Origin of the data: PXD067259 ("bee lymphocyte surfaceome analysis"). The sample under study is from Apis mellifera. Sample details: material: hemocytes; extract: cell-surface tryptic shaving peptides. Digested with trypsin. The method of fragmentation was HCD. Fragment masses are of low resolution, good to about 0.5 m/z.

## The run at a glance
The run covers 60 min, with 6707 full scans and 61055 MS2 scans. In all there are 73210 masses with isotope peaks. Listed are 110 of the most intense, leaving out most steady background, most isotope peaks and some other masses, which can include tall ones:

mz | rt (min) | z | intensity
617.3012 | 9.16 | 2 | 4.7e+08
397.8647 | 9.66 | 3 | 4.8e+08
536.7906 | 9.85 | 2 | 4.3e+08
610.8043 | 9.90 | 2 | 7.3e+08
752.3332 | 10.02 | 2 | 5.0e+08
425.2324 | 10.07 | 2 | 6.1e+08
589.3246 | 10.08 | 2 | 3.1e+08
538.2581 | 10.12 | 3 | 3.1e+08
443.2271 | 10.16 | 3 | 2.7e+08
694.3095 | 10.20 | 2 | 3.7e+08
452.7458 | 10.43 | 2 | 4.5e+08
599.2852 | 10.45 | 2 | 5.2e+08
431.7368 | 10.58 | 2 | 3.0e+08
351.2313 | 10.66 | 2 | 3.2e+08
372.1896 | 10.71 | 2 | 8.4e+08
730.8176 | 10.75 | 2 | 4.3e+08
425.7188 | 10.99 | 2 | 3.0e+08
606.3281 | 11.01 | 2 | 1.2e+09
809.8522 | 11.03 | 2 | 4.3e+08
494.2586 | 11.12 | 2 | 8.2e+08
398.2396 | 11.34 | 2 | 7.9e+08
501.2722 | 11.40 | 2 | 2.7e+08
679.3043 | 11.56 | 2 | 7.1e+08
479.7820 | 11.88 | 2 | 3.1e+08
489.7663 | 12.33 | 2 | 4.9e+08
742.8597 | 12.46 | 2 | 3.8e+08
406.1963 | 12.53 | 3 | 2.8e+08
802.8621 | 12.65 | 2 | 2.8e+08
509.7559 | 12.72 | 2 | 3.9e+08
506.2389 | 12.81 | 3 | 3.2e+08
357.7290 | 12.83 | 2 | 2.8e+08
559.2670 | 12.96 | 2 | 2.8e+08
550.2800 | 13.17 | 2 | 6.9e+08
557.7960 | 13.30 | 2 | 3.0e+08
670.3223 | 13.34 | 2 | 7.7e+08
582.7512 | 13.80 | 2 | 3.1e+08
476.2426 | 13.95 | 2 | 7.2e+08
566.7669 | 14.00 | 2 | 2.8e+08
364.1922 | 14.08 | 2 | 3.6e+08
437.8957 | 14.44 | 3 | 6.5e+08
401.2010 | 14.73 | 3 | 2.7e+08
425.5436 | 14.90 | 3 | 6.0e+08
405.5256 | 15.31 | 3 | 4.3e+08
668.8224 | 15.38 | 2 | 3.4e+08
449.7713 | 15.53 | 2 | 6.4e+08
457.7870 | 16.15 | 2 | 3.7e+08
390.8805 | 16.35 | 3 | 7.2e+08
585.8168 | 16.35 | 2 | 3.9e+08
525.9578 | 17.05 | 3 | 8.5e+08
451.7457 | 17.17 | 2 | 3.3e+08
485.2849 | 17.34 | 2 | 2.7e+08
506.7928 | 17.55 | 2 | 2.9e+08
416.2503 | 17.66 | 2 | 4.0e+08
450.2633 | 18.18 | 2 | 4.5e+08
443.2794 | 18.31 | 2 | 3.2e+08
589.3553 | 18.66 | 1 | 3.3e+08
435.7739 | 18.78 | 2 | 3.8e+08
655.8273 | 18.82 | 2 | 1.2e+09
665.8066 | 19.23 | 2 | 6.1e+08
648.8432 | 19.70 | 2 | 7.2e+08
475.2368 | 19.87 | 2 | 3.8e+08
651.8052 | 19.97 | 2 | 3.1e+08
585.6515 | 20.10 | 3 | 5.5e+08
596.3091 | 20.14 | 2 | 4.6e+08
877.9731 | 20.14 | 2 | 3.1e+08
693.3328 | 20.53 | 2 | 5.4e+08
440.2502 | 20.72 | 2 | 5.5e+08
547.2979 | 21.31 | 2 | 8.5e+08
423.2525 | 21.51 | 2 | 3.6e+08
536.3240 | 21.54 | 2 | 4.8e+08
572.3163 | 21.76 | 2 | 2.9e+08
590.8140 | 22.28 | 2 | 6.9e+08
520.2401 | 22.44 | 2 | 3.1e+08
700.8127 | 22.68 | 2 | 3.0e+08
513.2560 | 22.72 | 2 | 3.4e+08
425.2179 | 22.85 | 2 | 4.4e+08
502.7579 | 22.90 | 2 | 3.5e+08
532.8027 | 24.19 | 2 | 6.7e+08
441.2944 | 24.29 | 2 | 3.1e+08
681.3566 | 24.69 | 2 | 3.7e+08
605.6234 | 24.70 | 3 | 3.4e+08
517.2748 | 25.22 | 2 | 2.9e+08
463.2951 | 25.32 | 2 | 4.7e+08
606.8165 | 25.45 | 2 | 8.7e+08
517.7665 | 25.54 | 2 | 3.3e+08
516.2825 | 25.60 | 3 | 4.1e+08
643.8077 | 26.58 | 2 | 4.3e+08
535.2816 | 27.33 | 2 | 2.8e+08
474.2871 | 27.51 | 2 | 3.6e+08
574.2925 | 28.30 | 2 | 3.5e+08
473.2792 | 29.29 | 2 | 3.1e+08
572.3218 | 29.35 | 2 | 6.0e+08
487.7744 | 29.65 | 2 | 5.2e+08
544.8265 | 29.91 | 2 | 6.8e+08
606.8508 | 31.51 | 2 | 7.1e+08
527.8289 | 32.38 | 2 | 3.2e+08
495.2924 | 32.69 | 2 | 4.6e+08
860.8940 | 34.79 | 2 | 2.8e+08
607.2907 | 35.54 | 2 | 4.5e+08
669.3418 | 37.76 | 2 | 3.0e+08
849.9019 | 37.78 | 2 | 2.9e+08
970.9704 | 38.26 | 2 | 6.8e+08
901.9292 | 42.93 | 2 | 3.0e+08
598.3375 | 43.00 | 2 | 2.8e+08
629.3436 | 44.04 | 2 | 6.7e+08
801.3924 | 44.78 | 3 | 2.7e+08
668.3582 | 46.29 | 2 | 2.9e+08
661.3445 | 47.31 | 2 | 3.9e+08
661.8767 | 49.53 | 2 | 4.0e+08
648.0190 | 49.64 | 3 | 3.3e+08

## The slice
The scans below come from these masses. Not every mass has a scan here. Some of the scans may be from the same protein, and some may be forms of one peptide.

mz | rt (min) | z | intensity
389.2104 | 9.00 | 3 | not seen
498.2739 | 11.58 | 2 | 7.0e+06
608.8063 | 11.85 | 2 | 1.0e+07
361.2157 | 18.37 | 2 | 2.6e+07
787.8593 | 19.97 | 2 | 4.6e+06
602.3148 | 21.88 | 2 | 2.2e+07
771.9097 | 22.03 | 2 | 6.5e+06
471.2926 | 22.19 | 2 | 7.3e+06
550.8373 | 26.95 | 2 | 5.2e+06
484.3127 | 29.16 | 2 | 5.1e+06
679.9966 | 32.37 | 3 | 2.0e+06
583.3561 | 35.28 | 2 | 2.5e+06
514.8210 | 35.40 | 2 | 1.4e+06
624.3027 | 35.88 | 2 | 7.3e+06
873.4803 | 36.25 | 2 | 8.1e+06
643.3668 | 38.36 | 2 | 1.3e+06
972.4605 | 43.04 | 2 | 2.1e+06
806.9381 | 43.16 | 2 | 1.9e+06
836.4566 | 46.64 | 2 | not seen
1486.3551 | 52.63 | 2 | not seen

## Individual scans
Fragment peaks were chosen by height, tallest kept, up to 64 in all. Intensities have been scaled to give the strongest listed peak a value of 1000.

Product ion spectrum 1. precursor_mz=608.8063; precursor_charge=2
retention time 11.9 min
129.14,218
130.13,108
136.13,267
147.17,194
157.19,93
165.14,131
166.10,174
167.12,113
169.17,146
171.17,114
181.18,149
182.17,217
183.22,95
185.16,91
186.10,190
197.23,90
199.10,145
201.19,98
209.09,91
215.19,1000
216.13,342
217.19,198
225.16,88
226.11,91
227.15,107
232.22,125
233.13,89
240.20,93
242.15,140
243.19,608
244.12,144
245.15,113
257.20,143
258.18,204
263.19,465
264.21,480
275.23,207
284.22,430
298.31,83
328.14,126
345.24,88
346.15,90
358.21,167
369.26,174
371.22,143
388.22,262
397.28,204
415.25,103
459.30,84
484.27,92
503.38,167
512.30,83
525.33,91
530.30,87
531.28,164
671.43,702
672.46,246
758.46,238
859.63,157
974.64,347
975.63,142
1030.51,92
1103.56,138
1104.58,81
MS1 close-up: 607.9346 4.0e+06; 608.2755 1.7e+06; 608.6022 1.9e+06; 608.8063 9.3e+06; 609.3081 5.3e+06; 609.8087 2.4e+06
Assignments:
147.17,y1 +K
275.23,y2 +Q
388.22,y3 +L
503.38,y4 +D
671.43,y6 +PA
758.46,y7 +S
859.63,y8 +T
974.64,y9 +D
1103.56,y10 +E
243.19,b2 +IE
358.21,b3 +D
459.30,b4 +T
129.14,y1-18
257.20,y2-18
258.18,y2-17
225.16,b2-18
215.19,a2
672.46,y6 M+1
975.63,y9 M+1
1104.58,y10 M+1
Candidates:
- IEDTSPADLQK (confidence 99%)
Source protein: 3-dehydrosphinganine reductase (408892, A0A7M7R342)

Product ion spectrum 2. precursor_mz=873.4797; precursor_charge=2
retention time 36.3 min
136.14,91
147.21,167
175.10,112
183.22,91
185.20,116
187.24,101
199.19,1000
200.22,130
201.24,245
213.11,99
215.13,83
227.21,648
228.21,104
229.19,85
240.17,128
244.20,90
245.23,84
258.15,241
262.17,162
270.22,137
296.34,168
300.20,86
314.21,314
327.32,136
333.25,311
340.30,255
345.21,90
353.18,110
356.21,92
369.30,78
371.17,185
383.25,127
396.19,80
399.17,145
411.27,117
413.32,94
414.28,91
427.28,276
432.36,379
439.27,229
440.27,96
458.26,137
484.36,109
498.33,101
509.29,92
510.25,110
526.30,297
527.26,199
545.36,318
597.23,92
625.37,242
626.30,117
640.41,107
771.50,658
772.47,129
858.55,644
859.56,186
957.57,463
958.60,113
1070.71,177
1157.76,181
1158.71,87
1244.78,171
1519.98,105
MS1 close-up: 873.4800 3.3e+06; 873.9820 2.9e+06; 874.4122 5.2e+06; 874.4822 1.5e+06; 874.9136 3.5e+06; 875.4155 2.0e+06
Assignments:
147.21,y1 +K
262.17,y2 +D
333.25,y3 +A
432.36,y4 +V
545.36,y5 +L
771.50,y7 +PE
858.55,y8 +S
957.57,y9 +V
1070.71,y10 +L
1157.76,y11 +S
1244.78,y12 +S
1519.98,y15 +SST
227.21,b2 +LI
314.21,b3 +S
244.20,y2-18
296.34,b3-18
383.25,b4-18
484.36,b5-18
199.19,a2
772.47,y7 M+1
859.56,y8 M+1
958.60,y9 M+1
1158.71,y11 M+1
Candidates:
- LISSTSSLVSPELVADK (confidence 99%)
Source protein: 3-dehydrosphinganine reductase (408892, A0A7M7R342)

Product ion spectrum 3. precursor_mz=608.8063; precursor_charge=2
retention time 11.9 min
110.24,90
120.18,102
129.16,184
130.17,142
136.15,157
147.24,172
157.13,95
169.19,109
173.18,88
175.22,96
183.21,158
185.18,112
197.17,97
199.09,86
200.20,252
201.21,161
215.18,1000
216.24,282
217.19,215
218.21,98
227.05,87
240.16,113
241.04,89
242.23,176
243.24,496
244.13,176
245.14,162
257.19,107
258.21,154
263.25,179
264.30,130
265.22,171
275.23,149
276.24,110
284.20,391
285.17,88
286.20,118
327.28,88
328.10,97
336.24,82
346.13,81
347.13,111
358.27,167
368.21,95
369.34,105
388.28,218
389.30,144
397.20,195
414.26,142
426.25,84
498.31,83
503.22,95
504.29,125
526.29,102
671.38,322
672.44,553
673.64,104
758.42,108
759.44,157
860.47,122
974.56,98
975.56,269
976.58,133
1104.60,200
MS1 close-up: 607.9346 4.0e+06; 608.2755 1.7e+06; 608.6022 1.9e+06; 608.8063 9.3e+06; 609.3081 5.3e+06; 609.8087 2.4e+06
The same precursor as scan 1 and at about the same time. Shared peaks include scan 1's b3, y1, y2, y3, y4, y6, y7 and y9.
Assignments:
147.24,y1 +K
275.23,y2 +Q
388.28,y3 +L
503.22,y4 +D
671.38,y6 +PA
336.24,y6(2+)
758.42,y7 +S
974.56,y9 +DT
243.24,b2 +IE
358.27,b3 +D
129.16,y1-18
258.21,y2-17
215.18,a2
Candidates:
- IEDTSPADLQK (confidence 99%)
Source protein: 3-dehydrosphinganine reductase (408892, A0A7M7R342)

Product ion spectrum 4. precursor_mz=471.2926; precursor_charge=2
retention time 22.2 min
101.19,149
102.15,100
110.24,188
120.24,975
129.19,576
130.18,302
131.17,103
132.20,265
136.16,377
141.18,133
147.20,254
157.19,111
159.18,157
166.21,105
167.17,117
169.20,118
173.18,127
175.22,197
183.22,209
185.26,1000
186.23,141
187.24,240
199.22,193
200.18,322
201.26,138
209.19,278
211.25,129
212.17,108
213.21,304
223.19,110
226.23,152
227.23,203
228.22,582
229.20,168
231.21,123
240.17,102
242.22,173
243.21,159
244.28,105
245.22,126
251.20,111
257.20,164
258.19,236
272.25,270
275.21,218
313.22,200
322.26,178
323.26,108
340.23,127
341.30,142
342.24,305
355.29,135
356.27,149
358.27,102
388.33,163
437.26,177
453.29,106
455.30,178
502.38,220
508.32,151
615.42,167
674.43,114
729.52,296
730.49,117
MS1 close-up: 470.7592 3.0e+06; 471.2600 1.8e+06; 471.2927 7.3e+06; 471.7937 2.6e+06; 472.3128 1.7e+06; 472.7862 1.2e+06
Assignments:
147.20,y1 +K
275.21,y2 +Q
388.33,y3 +L
502.38,y4 +N
615.42,y5 +I
729.52,y6 +N
213.21,b2 +VL
129.19,y1-18
257.20,y2-18
258.19,y2-17
185.26,a2
730.49,y6 M+1
Candidates:
- VLNINLQK (confidence 90%)
Source protein: inositol-3-phosphate synthase (551143, A0A7M7R7B6)

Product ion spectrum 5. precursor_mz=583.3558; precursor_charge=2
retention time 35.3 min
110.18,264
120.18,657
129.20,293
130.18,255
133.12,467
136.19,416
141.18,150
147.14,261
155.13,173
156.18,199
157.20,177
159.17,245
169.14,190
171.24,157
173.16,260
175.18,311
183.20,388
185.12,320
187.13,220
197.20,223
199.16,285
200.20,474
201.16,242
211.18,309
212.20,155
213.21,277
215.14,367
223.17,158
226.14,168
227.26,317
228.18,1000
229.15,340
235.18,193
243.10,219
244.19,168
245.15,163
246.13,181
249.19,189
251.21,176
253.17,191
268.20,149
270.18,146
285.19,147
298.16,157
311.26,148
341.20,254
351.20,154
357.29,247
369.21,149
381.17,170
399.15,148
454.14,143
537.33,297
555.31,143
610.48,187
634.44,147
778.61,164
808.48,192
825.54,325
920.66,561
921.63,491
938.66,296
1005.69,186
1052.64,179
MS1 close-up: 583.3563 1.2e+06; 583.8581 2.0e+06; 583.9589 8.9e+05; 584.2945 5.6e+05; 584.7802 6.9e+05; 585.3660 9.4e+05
Assignments:
133.12,y1 +N
246.13,y2 +I
825.54,y7
938.66,y8 +I
1052.64,y9 +N
228.18,b2 +LN
341.20,b3 +I
610.48,b5 +LR
920.66,b8 +PVN
808.48,y7-17
211.18,b2-17
200.20,a2
778.61,a7
1005.69,a9
Candidates:
- LNILRPVNIN (confidence 99%)
Source protein: RING-type E3 ubiquitin transferase (100576667, A0A7M7GXW9)

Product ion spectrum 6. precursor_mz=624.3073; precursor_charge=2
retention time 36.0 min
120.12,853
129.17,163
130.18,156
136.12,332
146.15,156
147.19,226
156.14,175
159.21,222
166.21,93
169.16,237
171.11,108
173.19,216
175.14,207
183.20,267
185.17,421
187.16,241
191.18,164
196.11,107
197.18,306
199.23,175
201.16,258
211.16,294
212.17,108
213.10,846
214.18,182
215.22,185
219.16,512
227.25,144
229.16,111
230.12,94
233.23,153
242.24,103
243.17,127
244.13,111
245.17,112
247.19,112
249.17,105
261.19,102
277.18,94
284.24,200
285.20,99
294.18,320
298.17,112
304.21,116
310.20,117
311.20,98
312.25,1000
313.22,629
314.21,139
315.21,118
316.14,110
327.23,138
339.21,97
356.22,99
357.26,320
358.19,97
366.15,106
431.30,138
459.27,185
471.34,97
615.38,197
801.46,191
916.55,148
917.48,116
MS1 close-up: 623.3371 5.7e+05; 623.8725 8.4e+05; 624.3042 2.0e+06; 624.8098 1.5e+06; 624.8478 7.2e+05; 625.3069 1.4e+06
Assignments:
147.19,y1 +K
357.26,y3 +PL
471.34,y4 +N
801.46,y7 +WGS
916.55,y8 +D
219.16,b2 +MS
129.17,y1-18
242.24,y2-18
243.17,y2-17
201.16,b2-18
191.18,a2
304.21,a3
159.21,imm(W)
358.19,y3 M+1
Candidates:
- MSIDWGSNPLK (confidence 99%)
Source protein: Nucleoporin Nup37 (LOC413343, A0A7M7R6U8)

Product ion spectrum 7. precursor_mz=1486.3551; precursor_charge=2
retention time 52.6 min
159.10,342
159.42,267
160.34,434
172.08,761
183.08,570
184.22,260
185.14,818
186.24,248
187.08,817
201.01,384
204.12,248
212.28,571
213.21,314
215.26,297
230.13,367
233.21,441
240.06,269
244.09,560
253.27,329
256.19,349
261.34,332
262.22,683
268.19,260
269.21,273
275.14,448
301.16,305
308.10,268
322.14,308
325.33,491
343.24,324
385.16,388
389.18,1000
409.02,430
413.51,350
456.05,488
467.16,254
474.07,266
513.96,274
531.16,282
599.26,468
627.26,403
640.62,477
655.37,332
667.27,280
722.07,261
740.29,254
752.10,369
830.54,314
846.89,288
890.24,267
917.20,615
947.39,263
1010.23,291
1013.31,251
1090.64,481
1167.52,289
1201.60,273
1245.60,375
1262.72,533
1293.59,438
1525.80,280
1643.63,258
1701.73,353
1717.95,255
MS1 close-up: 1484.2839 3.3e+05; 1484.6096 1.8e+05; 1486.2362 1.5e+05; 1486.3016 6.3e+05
Assignments: no ion series assigned
Candidates: unassigned

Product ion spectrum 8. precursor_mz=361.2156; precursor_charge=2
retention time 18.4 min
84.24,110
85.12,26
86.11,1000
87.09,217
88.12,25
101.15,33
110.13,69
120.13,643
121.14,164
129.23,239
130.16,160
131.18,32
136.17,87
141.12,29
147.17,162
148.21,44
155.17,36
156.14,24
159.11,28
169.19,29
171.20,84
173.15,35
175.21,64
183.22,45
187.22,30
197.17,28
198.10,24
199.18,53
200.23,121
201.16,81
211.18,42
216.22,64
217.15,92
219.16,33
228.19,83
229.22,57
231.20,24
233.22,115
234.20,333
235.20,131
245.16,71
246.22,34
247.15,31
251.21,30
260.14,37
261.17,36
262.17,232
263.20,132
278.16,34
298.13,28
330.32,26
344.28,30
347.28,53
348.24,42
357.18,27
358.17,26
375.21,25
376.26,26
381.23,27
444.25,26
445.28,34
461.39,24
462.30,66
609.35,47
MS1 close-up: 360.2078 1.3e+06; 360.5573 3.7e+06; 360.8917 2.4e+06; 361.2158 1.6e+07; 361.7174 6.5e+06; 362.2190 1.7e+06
Assignments: no ion series assigned
Candidates: not identified

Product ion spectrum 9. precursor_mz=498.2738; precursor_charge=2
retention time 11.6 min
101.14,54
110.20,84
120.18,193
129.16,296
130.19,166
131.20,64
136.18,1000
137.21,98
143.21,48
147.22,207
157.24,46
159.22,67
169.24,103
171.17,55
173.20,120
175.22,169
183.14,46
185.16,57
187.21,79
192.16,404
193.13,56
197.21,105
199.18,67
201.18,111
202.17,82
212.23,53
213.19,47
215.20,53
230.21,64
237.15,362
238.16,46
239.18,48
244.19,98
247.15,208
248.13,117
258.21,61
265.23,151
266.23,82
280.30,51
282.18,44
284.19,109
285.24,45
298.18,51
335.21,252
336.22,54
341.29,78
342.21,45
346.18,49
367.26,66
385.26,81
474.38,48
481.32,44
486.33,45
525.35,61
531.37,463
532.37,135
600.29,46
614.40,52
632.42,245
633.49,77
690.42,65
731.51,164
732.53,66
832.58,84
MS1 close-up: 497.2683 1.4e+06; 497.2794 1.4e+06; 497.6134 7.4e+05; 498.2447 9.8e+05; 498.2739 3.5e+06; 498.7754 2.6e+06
Assignments:
147.22,y1 +K
335.21,y3 +ST
531.37,y5 +PV
632.42,y6 +T
731.51,y7 +V
832.58,y8 +T
265.23,b2 +YT
129.16,y1-18
230.21,y2-18
614.40,y6-18
247.15,b2-18
346.18,b3-18
237.15,a2
532.37,y5 M+1
732.53,y7 M+1
Candidates:
- YTVTPVSTK (confidence 99%)
Source protein: inositol-3-phosphate synthase (551143, A0A7M7R7B6)

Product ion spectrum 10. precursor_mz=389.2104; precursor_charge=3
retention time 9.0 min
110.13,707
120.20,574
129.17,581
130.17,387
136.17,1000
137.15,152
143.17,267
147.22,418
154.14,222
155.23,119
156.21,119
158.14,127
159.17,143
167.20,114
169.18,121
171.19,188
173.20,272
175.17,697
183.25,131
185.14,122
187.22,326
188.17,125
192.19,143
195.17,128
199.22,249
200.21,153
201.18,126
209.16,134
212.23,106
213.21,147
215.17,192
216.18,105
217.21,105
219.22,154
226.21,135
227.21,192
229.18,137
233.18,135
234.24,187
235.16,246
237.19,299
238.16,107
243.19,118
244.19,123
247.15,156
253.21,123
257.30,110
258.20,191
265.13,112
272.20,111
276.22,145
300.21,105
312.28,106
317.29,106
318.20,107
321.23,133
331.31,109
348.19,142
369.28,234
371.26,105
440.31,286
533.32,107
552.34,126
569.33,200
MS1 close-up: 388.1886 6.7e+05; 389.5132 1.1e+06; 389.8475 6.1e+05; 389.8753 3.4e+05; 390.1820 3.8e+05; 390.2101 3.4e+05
Assignments: no ion series assigned
Candidates: none found

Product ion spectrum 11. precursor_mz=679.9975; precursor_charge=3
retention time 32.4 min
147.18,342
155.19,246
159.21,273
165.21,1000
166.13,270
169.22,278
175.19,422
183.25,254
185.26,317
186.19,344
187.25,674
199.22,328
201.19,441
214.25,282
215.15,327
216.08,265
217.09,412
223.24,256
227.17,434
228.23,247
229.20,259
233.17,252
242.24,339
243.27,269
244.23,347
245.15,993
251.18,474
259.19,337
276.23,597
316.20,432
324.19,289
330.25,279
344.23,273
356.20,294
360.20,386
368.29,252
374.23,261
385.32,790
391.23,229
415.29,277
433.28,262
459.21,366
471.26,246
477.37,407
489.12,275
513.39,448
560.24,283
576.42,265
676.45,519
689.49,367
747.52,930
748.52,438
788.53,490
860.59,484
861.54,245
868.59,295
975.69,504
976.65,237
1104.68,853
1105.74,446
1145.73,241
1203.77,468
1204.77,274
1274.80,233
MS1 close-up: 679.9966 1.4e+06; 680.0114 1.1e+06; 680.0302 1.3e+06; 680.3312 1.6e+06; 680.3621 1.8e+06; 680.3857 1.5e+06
Assignments:
175.19,y1 +R
385.32,y3 +PI
513.39,y4 +K
676.45,y5 +Y
747.52,y6 +A
860.59,y7 +I
975.69,y8 +D
1104.68,y9 +E
1203.77,y10 +V
1274.80,y11 +A
276.23,b2 +FQ
391.23,b3 +D
368.29,y3-17
259.19,b2-17
374.23,b3-17 or y6(2+)
748.52,y6 M+1
861.54,y7 M+1
976.65,y8 M+1
1105.74,y9 M+1
1204.77,y10 M+1
Candidates:
- FQDEDEAVEDIAYKPIR (confidence 99%)
Source protein: Nucleoporin Nup37 (LOC413343, A0A7M7R6U8)

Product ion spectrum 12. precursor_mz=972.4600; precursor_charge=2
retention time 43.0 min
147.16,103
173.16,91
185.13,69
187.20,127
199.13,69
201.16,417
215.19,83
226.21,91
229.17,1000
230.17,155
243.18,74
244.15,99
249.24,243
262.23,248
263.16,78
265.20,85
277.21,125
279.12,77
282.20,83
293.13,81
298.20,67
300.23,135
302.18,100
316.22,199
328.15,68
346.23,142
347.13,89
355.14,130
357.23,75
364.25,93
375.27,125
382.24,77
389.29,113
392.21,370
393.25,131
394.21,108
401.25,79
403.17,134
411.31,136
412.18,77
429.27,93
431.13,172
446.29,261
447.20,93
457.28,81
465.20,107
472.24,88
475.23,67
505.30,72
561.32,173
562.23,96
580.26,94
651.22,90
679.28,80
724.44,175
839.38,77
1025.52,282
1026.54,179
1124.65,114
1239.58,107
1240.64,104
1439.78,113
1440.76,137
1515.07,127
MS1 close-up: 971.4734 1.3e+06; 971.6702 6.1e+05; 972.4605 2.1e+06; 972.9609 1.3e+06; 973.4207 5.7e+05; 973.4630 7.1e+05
Assignments:
147.16,y1 +K
262.23,y2 +D
375.27,y3 +I
446.29,y4 +A
561.32,y5 +D
724.44,y6 +Y
839.38,y7 +D
1025.52,y9 +GE
1124.65,y10 +V
1239.58,y11 +D
1439.78,y13 +SL
229.17,b2 +VE
392.21,b3 +Y
505.30,b4 +L
244.15,y2-18
357.23,y3-18
429.27,y4-17
201.16,a2
364.25,a3
393.25,b3 M+1
447.20,y4 M+1
1026.54,y9 M+1
1240.64,y11 M+1
Candidates:
- VEYLSLDVGEDYDAIDK (confidence 99%)
Source protein: 3-dehydrosphinganine reductase (408892, A0A7M7R342)

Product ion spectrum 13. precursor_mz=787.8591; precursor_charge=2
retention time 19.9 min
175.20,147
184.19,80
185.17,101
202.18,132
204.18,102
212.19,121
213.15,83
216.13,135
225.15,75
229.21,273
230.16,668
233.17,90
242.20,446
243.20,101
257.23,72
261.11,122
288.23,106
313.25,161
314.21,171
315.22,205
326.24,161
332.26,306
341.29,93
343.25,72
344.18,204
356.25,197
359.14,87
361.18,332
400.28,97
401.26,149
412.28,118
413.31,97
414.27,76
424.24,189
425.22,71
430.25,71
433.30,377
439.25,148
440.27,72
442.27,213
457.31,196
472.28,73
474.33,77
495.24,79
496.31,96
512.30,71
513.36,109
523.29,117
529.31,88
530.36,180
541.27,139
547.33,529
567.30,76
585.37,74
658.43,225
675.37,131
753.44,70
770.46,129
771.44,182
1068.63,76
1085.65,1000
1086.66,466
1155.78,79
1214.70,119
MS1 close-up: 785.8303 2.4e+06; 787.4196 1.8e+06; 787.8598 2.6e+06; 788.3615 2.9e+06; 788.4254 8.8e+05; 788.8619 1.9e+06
Assignments:
175.20,y1 +R
288.23,y2 +L
401.26,y3 +I
530.36,y4 +E
658.43,y5 +Q
1085.65,y9
1214.70,y10 +E
230.16,b2 +ND
361.18,b3 +M
512.30,y4-18
513.36,y4-17
1068.63,y9-17
212.19,b2-18
343.25,b3-18
344.18,b3-17
472.28,b4-18
202.18,a2
1086.66,y9 M+1
Candidates:
- NDMEPSNEQEILR (confidence 99%)
Source protein: RING-type E3 ubiquitin transferase (100576667, A0A7M7GXW9)

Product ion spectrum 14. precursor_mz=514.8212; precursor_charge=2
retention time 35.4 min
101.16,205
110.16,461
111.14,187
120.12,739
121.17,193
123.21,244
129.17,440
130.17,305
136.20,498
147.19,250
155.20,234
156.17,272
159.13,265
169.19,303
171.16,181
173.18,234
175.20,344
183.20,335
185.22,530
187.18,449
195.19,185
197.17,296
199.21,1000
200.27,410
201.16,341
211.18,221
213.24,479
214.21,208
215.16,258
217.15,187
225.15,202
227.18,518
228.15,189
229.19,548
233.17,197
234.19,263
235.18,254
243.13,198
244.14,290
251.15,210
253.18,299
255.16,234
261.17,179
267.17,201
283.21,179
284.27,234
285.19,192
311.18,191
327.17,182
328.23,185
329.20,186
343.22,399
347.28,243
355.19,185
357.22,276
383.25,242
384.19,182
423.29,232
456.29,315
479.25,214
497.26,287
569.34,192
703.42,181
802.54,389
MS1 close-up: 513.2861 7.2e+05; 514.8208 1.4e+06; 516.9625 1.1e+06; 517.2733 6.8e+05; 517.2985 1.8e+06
Assignments:
147.19,y1 +K
234.19,y2 +S
347.28,y3 +L
703.42,y6 +DQL
802.54,y7 +V
227.18,b2 +IL
569.34,b5 +VDQ
129.17,y1-18
217.15,y2-17
329.20,y3-18
423.29,b4-18
199.21,a2
Candidates:
- ILVDQLLSK (confidence 90%)
Source protein: UbiA prenyltransferase domain-containing protein 1 homolog (LOC552769, A0A7M7RDP7)

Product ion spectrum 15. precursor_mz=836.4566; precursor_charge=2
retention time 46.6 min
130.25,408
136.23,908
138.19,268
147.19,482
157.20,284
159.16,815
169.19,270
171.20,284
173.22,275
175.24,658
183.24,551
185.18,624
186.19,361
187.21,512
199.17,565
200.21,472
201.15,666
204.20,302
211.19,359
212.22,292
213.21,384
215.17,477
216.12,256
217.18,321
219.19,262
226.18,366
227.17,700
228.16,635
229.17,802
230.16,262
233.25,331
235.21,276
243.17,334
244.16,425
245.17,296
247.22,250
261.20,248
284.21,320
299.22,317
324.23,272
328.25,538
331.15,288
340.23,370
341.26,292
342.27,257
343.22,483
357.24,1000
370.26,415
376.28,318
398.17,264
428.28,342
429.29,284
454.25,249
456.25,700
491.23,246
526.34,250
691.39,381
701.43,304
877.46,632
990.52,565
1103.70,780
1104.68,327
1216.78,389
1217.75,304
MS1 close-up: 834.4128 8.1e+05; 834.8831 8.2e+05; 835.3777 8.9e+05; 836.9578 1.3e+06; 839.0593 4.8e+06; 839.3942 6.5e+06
Assignments:
175.24,y1 +R
691.39,y6
877.46,y7 +W
990.52,y8 +L
1103.70,y9 +I
1216.78,y10 +I
229.17,b2 +LD
357.24,b3 +Q
456.25,b4 +V
157.20,y1-18
211.19,b2-18
340.23,b3-17
201.15,a2
159.16,imm(W)
1104.68,y9 M+1
1217.75,y10 M+1
Candidates:
- LDQVIILWTANTER (confidence 99%)
Source protein: inositol-3-phosphate synthase (551143, A0A7M7R7B6)

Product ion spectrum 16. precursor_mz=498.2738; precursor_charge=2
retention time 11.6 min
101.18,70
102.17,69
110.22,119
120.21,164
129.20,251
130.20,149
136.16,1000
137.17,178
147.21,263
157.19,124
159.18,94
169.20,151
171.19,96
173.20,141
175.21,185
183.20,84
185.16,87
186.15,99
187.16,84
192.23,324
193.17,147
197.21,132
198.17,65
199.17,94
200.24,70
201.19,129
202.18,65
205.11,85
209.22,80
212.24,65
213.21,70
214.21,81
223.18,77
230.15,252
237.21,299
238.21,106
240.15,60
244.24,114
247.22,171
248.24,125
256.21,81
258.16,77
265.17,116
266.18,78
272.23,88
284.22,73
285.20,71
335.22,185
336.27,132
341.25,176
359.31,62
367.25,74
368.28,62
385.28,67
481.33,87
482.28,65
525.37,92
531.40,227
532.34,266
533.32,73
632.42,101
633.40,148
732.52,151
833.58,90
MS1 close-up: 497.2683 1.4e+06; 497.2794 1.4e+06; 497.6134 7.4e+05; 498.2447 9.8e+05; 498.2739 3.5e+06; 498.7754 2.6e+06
Same precursor as scan 9 and at about the same time. The peaks in common include that scan's b2, y1, y3, y5 and y6.
Assignments:
147.21,y1 +K
335.22,y3 +ST
531.40,y5 +PV
632.42,y6 +T
265.17,b2 +YT
129.20,y1-18
230.15,y2-18
247.22,b2-18
237.21,a2
Candidates:
- YTVTPVSTK (confidence 99%)
Source protein: inositol-3-phosphate synthase (551143, A0A7M7R7B6)

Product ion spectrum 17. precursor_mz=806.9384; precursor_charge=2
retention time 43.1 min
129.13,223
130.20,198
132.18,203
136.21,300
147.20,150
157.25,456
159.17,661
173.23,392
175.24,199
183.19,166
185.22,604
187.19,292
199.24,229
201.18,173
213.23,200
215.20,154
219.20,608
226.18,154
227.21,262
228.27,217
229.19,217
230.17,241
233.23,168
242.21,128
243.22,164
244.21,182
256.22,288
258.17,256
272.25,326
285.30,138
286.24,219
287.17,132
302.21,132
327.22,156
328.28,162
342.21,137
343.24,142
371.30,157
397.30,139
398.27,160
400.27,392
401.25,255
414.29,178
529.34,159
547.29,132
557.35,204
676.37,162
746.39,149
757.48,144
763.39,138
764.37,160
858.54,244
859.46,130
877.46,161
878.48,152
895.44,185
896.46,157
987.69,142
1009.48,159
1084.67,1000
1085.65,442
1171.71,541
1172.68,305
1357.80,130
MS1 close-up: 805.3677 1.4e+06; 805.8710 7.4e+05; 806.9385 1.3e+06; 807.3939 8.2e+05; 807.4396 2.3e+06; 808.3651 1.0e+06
Assignments:
175.24,y1 +R
272.25,y2 +P
371.30,y3 +V
557.35,y5 +SV
757.48,y7 +SL
858.54,y8 +T
987.69,y9 +E
1084.67,y10 +P
1171.71,y11 +S
1357.80,y12 +W
185.22,b2 +AI
256.22,b3 +A
529.34,b5 +WS
157.25,a2
414.29,a4
159.17,imm(W)
859.46,y8 M+1
1085.65,y10 M+1
1172.68,y11 M+1
Candidates:
- AIAWSPETSLSVVPR (confidence 99%)
Source protein: Nucleoporin Nup37 (LOC413343, A0A7M7R6U8)

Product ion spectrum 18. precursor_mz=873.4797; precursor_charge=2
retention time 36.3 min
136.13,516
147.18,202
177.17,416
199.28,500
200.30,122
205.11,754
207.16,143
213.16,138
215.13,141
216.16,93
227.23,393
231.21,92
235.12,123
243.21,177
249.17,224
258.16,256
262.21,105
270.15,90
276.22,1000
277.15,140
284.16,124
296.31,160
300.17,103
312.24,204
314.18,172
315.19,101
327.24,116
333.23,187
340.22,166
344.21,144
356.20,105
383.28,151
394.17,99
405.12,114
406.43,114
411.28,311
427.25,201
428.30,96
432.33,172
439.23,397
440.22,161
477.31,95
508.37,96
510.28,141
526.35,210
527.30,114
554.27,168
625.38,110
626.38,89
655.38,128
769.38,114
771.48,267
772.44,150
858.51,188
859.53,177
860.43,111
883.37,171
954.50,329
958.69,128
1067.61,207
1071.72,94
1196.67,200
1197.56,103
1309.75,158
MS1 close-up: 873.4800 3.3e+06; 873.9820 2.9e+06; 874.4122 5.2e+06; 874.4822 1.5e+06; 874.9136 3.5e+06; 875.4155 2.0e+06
The same precursor as scan 2 and at about the same time. The peaks in common include that scan's b2, b3, y1, y2, y3, y4, y7 and y8.
Assignments:
147.18,y1 +K
262.21,y2 +D
333.23,y3 +A
432.33,y4 +V
771.48,y7 +PEL
858.51,y8 +S
227.23,b2 +LI
314.18,b3 +S
296.31,b3-18
383.28,b4-18
199.28,a2
772.44,y7 M+1
Candidates:
- LISSTSSLVSPELVADK (confidence 99%)
Source protein: 3-dehydrosphinganine reductase (408892, A0A7M7R342)

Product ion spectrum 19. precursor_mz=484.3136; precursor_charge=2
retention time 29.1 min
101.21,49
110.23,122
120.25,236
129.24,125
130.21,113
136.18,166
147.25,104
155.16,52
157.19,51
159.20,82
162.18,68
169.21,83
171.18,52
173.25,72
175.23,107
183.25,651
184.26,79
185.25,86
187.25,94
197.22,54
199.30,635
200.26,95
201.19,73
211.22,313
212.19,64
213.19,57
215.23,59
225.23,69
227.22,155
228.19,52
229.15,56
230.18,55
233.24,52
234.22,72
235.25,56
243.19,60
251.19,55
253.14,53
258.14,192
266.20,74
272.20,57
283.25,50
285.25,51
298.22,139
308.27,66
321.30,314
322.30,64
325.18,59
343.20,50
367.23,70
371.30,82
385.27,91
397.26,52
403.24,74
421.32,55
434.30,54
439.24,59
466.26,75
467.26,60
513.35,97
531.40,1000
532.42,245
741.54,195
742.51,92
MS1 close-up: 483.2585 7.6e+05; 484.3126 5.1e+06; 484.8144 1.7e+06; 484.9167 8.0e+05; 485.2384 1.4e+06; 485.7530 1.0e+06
Assignments:
147.25,y1 +K
234.22,y2 +S
321.30,y3 +S
434.30,y4 +I
531.40,y5 +P
266.20,y5(2+)
741.54,y7 +PI
371.30,y7(2+)
227.22,b2 +II
129.24,y1-18
513.35,y5-18
199.30,a2
532.42,y5 M+1
742.51,y7 M+1
Candidates:
- IIPIPISSK (confidence 98%)
Source protein: Large ribosomal subunit protein uL24m (408675, A0A7M7R549)

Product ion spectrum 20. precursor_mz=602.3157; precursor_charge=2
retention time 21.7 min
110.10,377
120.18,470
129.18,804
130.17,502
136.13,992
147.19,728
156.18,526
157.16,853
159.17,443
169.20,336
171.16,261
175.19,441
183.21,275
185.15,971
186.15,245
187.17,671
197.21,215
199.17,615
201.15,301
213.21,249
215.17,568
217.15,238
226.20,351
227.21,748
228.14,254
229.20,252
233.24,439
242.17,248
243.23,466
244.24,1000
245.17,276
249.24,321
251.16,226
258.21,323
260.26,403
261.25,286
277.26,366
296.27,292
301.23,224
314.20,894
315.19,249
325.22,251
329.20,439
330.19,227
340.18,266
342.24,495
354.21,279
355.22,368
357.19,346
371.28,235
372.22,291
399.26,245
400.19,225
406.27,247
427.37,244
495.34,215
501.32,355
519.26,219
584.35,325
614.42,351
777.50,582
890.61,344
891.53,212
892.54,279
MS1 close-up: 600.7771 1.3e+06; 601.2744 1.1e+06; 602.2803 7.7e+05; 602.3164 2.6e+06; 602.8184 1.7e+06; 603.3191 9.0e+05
Assignments:
147.19,y1 +K
244.24,y2 +P
372.22,y3 +Q
501.32,y4 +E
614.42,y5 +I
777.50,y6 +Y
890.61,y7 +L
185.15,b2 +SP
314.20,b3 +E
427.37,b4 +L
129.18,y1-18
226.20,y2-18
354.21,y3-18
296.27,b3-18
157.16,a2
399.26,a4
136.13,imm(Y)
891.53,y7 M+1
Candidates:
- SPELYIEQPK (confidence 99%)
Source protein: Large ribosomal subunit protein uL24m (408675, A0A7M7R549)

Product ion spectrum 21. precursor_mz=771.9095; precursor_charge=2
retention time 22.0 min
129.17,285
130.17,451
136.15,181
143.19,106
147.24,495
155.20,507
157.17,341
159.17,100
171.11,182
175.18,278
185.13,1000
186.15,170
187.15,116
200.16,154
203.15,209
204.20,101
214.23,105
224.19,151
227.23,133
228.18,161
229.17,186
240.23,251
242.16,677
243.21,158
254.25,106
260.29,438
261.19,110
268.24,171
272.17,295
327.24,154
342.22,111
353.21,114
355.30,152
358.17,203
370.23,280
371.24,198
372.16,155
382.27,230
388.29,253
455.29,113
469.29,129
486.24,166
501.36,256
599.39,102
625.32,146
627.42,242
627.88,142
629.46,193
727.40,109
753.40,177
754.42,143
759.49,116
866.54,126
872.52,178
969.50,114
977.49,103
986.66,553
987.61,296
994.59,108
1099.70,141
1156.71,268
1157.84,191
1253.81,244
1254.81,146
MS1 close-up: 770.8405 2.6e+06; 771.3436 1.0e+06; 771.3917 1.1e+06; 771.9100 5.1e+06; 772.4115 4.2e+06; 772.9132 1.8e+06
Assignments:
147.24,y1 +K
260.29,y2 +I
388.29,y3 +Q
501.36,y4 +L
629.46,y5 +Q
872.52,y7 +NE
986.66,y8 +N
1099.70,y9 +I
1156.71,y10 +G
1253.81,y11 +P
627.42,y11(2+)
203.15,b2 +TT
129.17,y1-18
130.17,y1-17
242.16,y2-18
185.13,b2-18
272.17,b3-18
175.18,a2
370.23,y3-18 or b4-17
987.61,y8 M+1
1157.84,y10 M+1
1254.81,y11 M+1
Candidates:
- TTSPGINNEQLQIK (confidence 99%)
Source protein: RING-type E3 ubiquitin transferase (100576667, A0A7M7GXW9)

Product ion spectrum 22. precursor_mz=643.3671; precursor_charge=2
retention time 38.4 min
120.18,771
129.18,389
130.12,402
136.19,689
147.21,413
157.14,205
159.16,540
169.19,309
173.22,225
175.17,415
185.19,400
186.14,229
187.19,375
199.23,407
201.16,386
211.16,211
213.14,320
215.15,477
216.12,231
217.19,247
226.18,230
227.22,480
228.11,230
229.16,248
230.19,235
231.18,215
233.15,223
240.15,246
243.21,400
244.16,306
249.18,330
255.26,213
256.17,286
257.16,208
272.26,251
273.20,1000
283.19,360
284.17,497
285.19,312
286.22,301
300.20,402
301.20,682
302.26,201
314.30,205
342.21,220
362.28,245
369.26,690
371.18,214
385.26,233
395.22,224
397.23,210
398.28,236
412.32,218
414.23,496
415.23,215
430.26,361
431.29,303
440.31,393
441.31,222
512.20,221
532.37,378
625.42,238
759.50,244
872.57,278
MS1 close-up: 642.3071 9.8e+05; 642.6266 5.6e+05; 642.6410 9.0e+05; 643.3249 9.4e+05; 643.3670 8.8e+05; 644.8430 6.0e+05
Assignments:
147.21,y1 +K
362.28,y3 +NT
532.37,y5 +GL
759.50,y7 +VQ
872.57,y8 +I
301.20,b2 +NW
414.23,b3 +I
129.18,y1-18
283.19,b2-18
284.17,b2-17
397.23,b3-17
273.20,a2
159.16,imm(W)
Candidates:
- NWIIVQGLNTK (confidence 99%)
Source protein: Large ribosomal subunit protein uL24m (408675, A0A7M7R549)

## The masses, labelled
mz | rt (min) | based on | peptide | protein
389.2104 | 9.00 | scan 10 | not assigned | -
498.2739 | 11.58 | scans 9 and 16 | YTVTPVSTK | inositol-3-phosphate synthase (A0A7M7R7B6)
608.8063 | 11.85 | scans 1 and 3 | IEDTSPADLQK | 3-dehydrosphinganine reductase (A0A7M7R342)
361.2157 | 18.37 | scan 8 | not assigned | -
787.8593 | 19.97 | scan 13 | NDMEPSNEQEILR | RING-type E3 ubiquitin transferase (A0A7M7GXW9)
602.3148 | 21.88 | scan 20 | SPELYIEQPK | Large ribosomal subunit protein uL24m (A0A7M7R549)
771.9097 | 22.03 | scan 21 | TTSPGINNEQLQIK | RING-type E3 ubiquitin transferase (A0A7M7GXW9)
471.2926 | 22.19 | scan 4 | VLNINLQK | inositol-3-phosphate synthase (A0A7M7R7B6)
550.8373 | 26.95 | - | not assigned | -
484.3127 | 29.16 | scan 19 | IIPIPISSK | Large ribosomal subunit protein uL24m (A0A7M7R549)
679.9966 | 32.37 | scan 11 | FQDEDEAVEDIAYKPIR | Nucleoporin Nup37 (A0A7M7R6U8)
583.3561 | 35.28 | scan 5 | LNILRPVNIN | RING-type E3 ubiquitin transferase (A0A7M7GXW9)
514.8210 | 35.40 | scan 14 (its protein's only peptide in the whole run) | ILVDQLLSK | UbiA prenyltransferase domain-containing protein 1 homolog (A0A7M7RDP7) (rests on one peptide)
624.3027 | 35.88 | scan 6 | MSIDWGSNPLK | Nucleoporin Nup37 (A0A7M7R6U8)
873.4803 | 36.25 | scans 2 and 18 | LISSTSSLVSPELVADK | 3-dehydrosphinganine reductase (A0A7M7R342)
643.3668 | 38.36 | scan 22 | NWIIVQGLNTK | Large ribosomal subunit protein uL24m (A0A7M7R549)
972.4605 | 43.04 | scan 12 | VEYLSLDVGEDYDAIDK | 3-dehydrosphinganine reductase (A0A7M7R342)
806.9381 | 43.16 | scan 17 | AIAWSPETSLSVVPR | Nucleoporin Nup37 (A0A7M7R6U8)
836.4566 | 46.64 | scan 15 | LDQVIILWTANTER | inositol-3-phosphate synthase (A0A7M7R7B6)
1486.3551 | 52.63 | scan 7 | not assigned | -

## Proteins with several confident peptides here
- Scans 1, 2, 3, 12 and 18: 3 peptides of 3-dehydrosphinganine reductase (408892, A0A7M7R342). These scans cover residues 91-107, 134-144 and 241-257 of its 333 residues.
- Scans 4, 9, 15 and 16: 3 peptides of inositol-3-phosphate synthase (551143, A0A7M7R7B6). These scans cover residues 37-45, 153-160 and 217-230 of its 513 residues.
- Scans 5, 13 and 21: 3 peptides of RING-type E3 ubiquitin transferase (100576667, A0A7M7GXW9). These scans cover residues 330-339, 532-545 and 579-591 of its 605 residues.
- Scans 6, 11 and 17: 3 peptides of Nucleoporin Nup37 (LOC413343, A0A7M7R6U8). These scans cover residues 50-66, 76-90 and 211-221 of its 322 residues.
- Scans 19, 20 and 22: 3 peptides of Large ribosomal subunit protein uL24m (408675, A0A7M7R549). These scans cover residues 118-128, 188-196 and 203-212 of its 253 residues.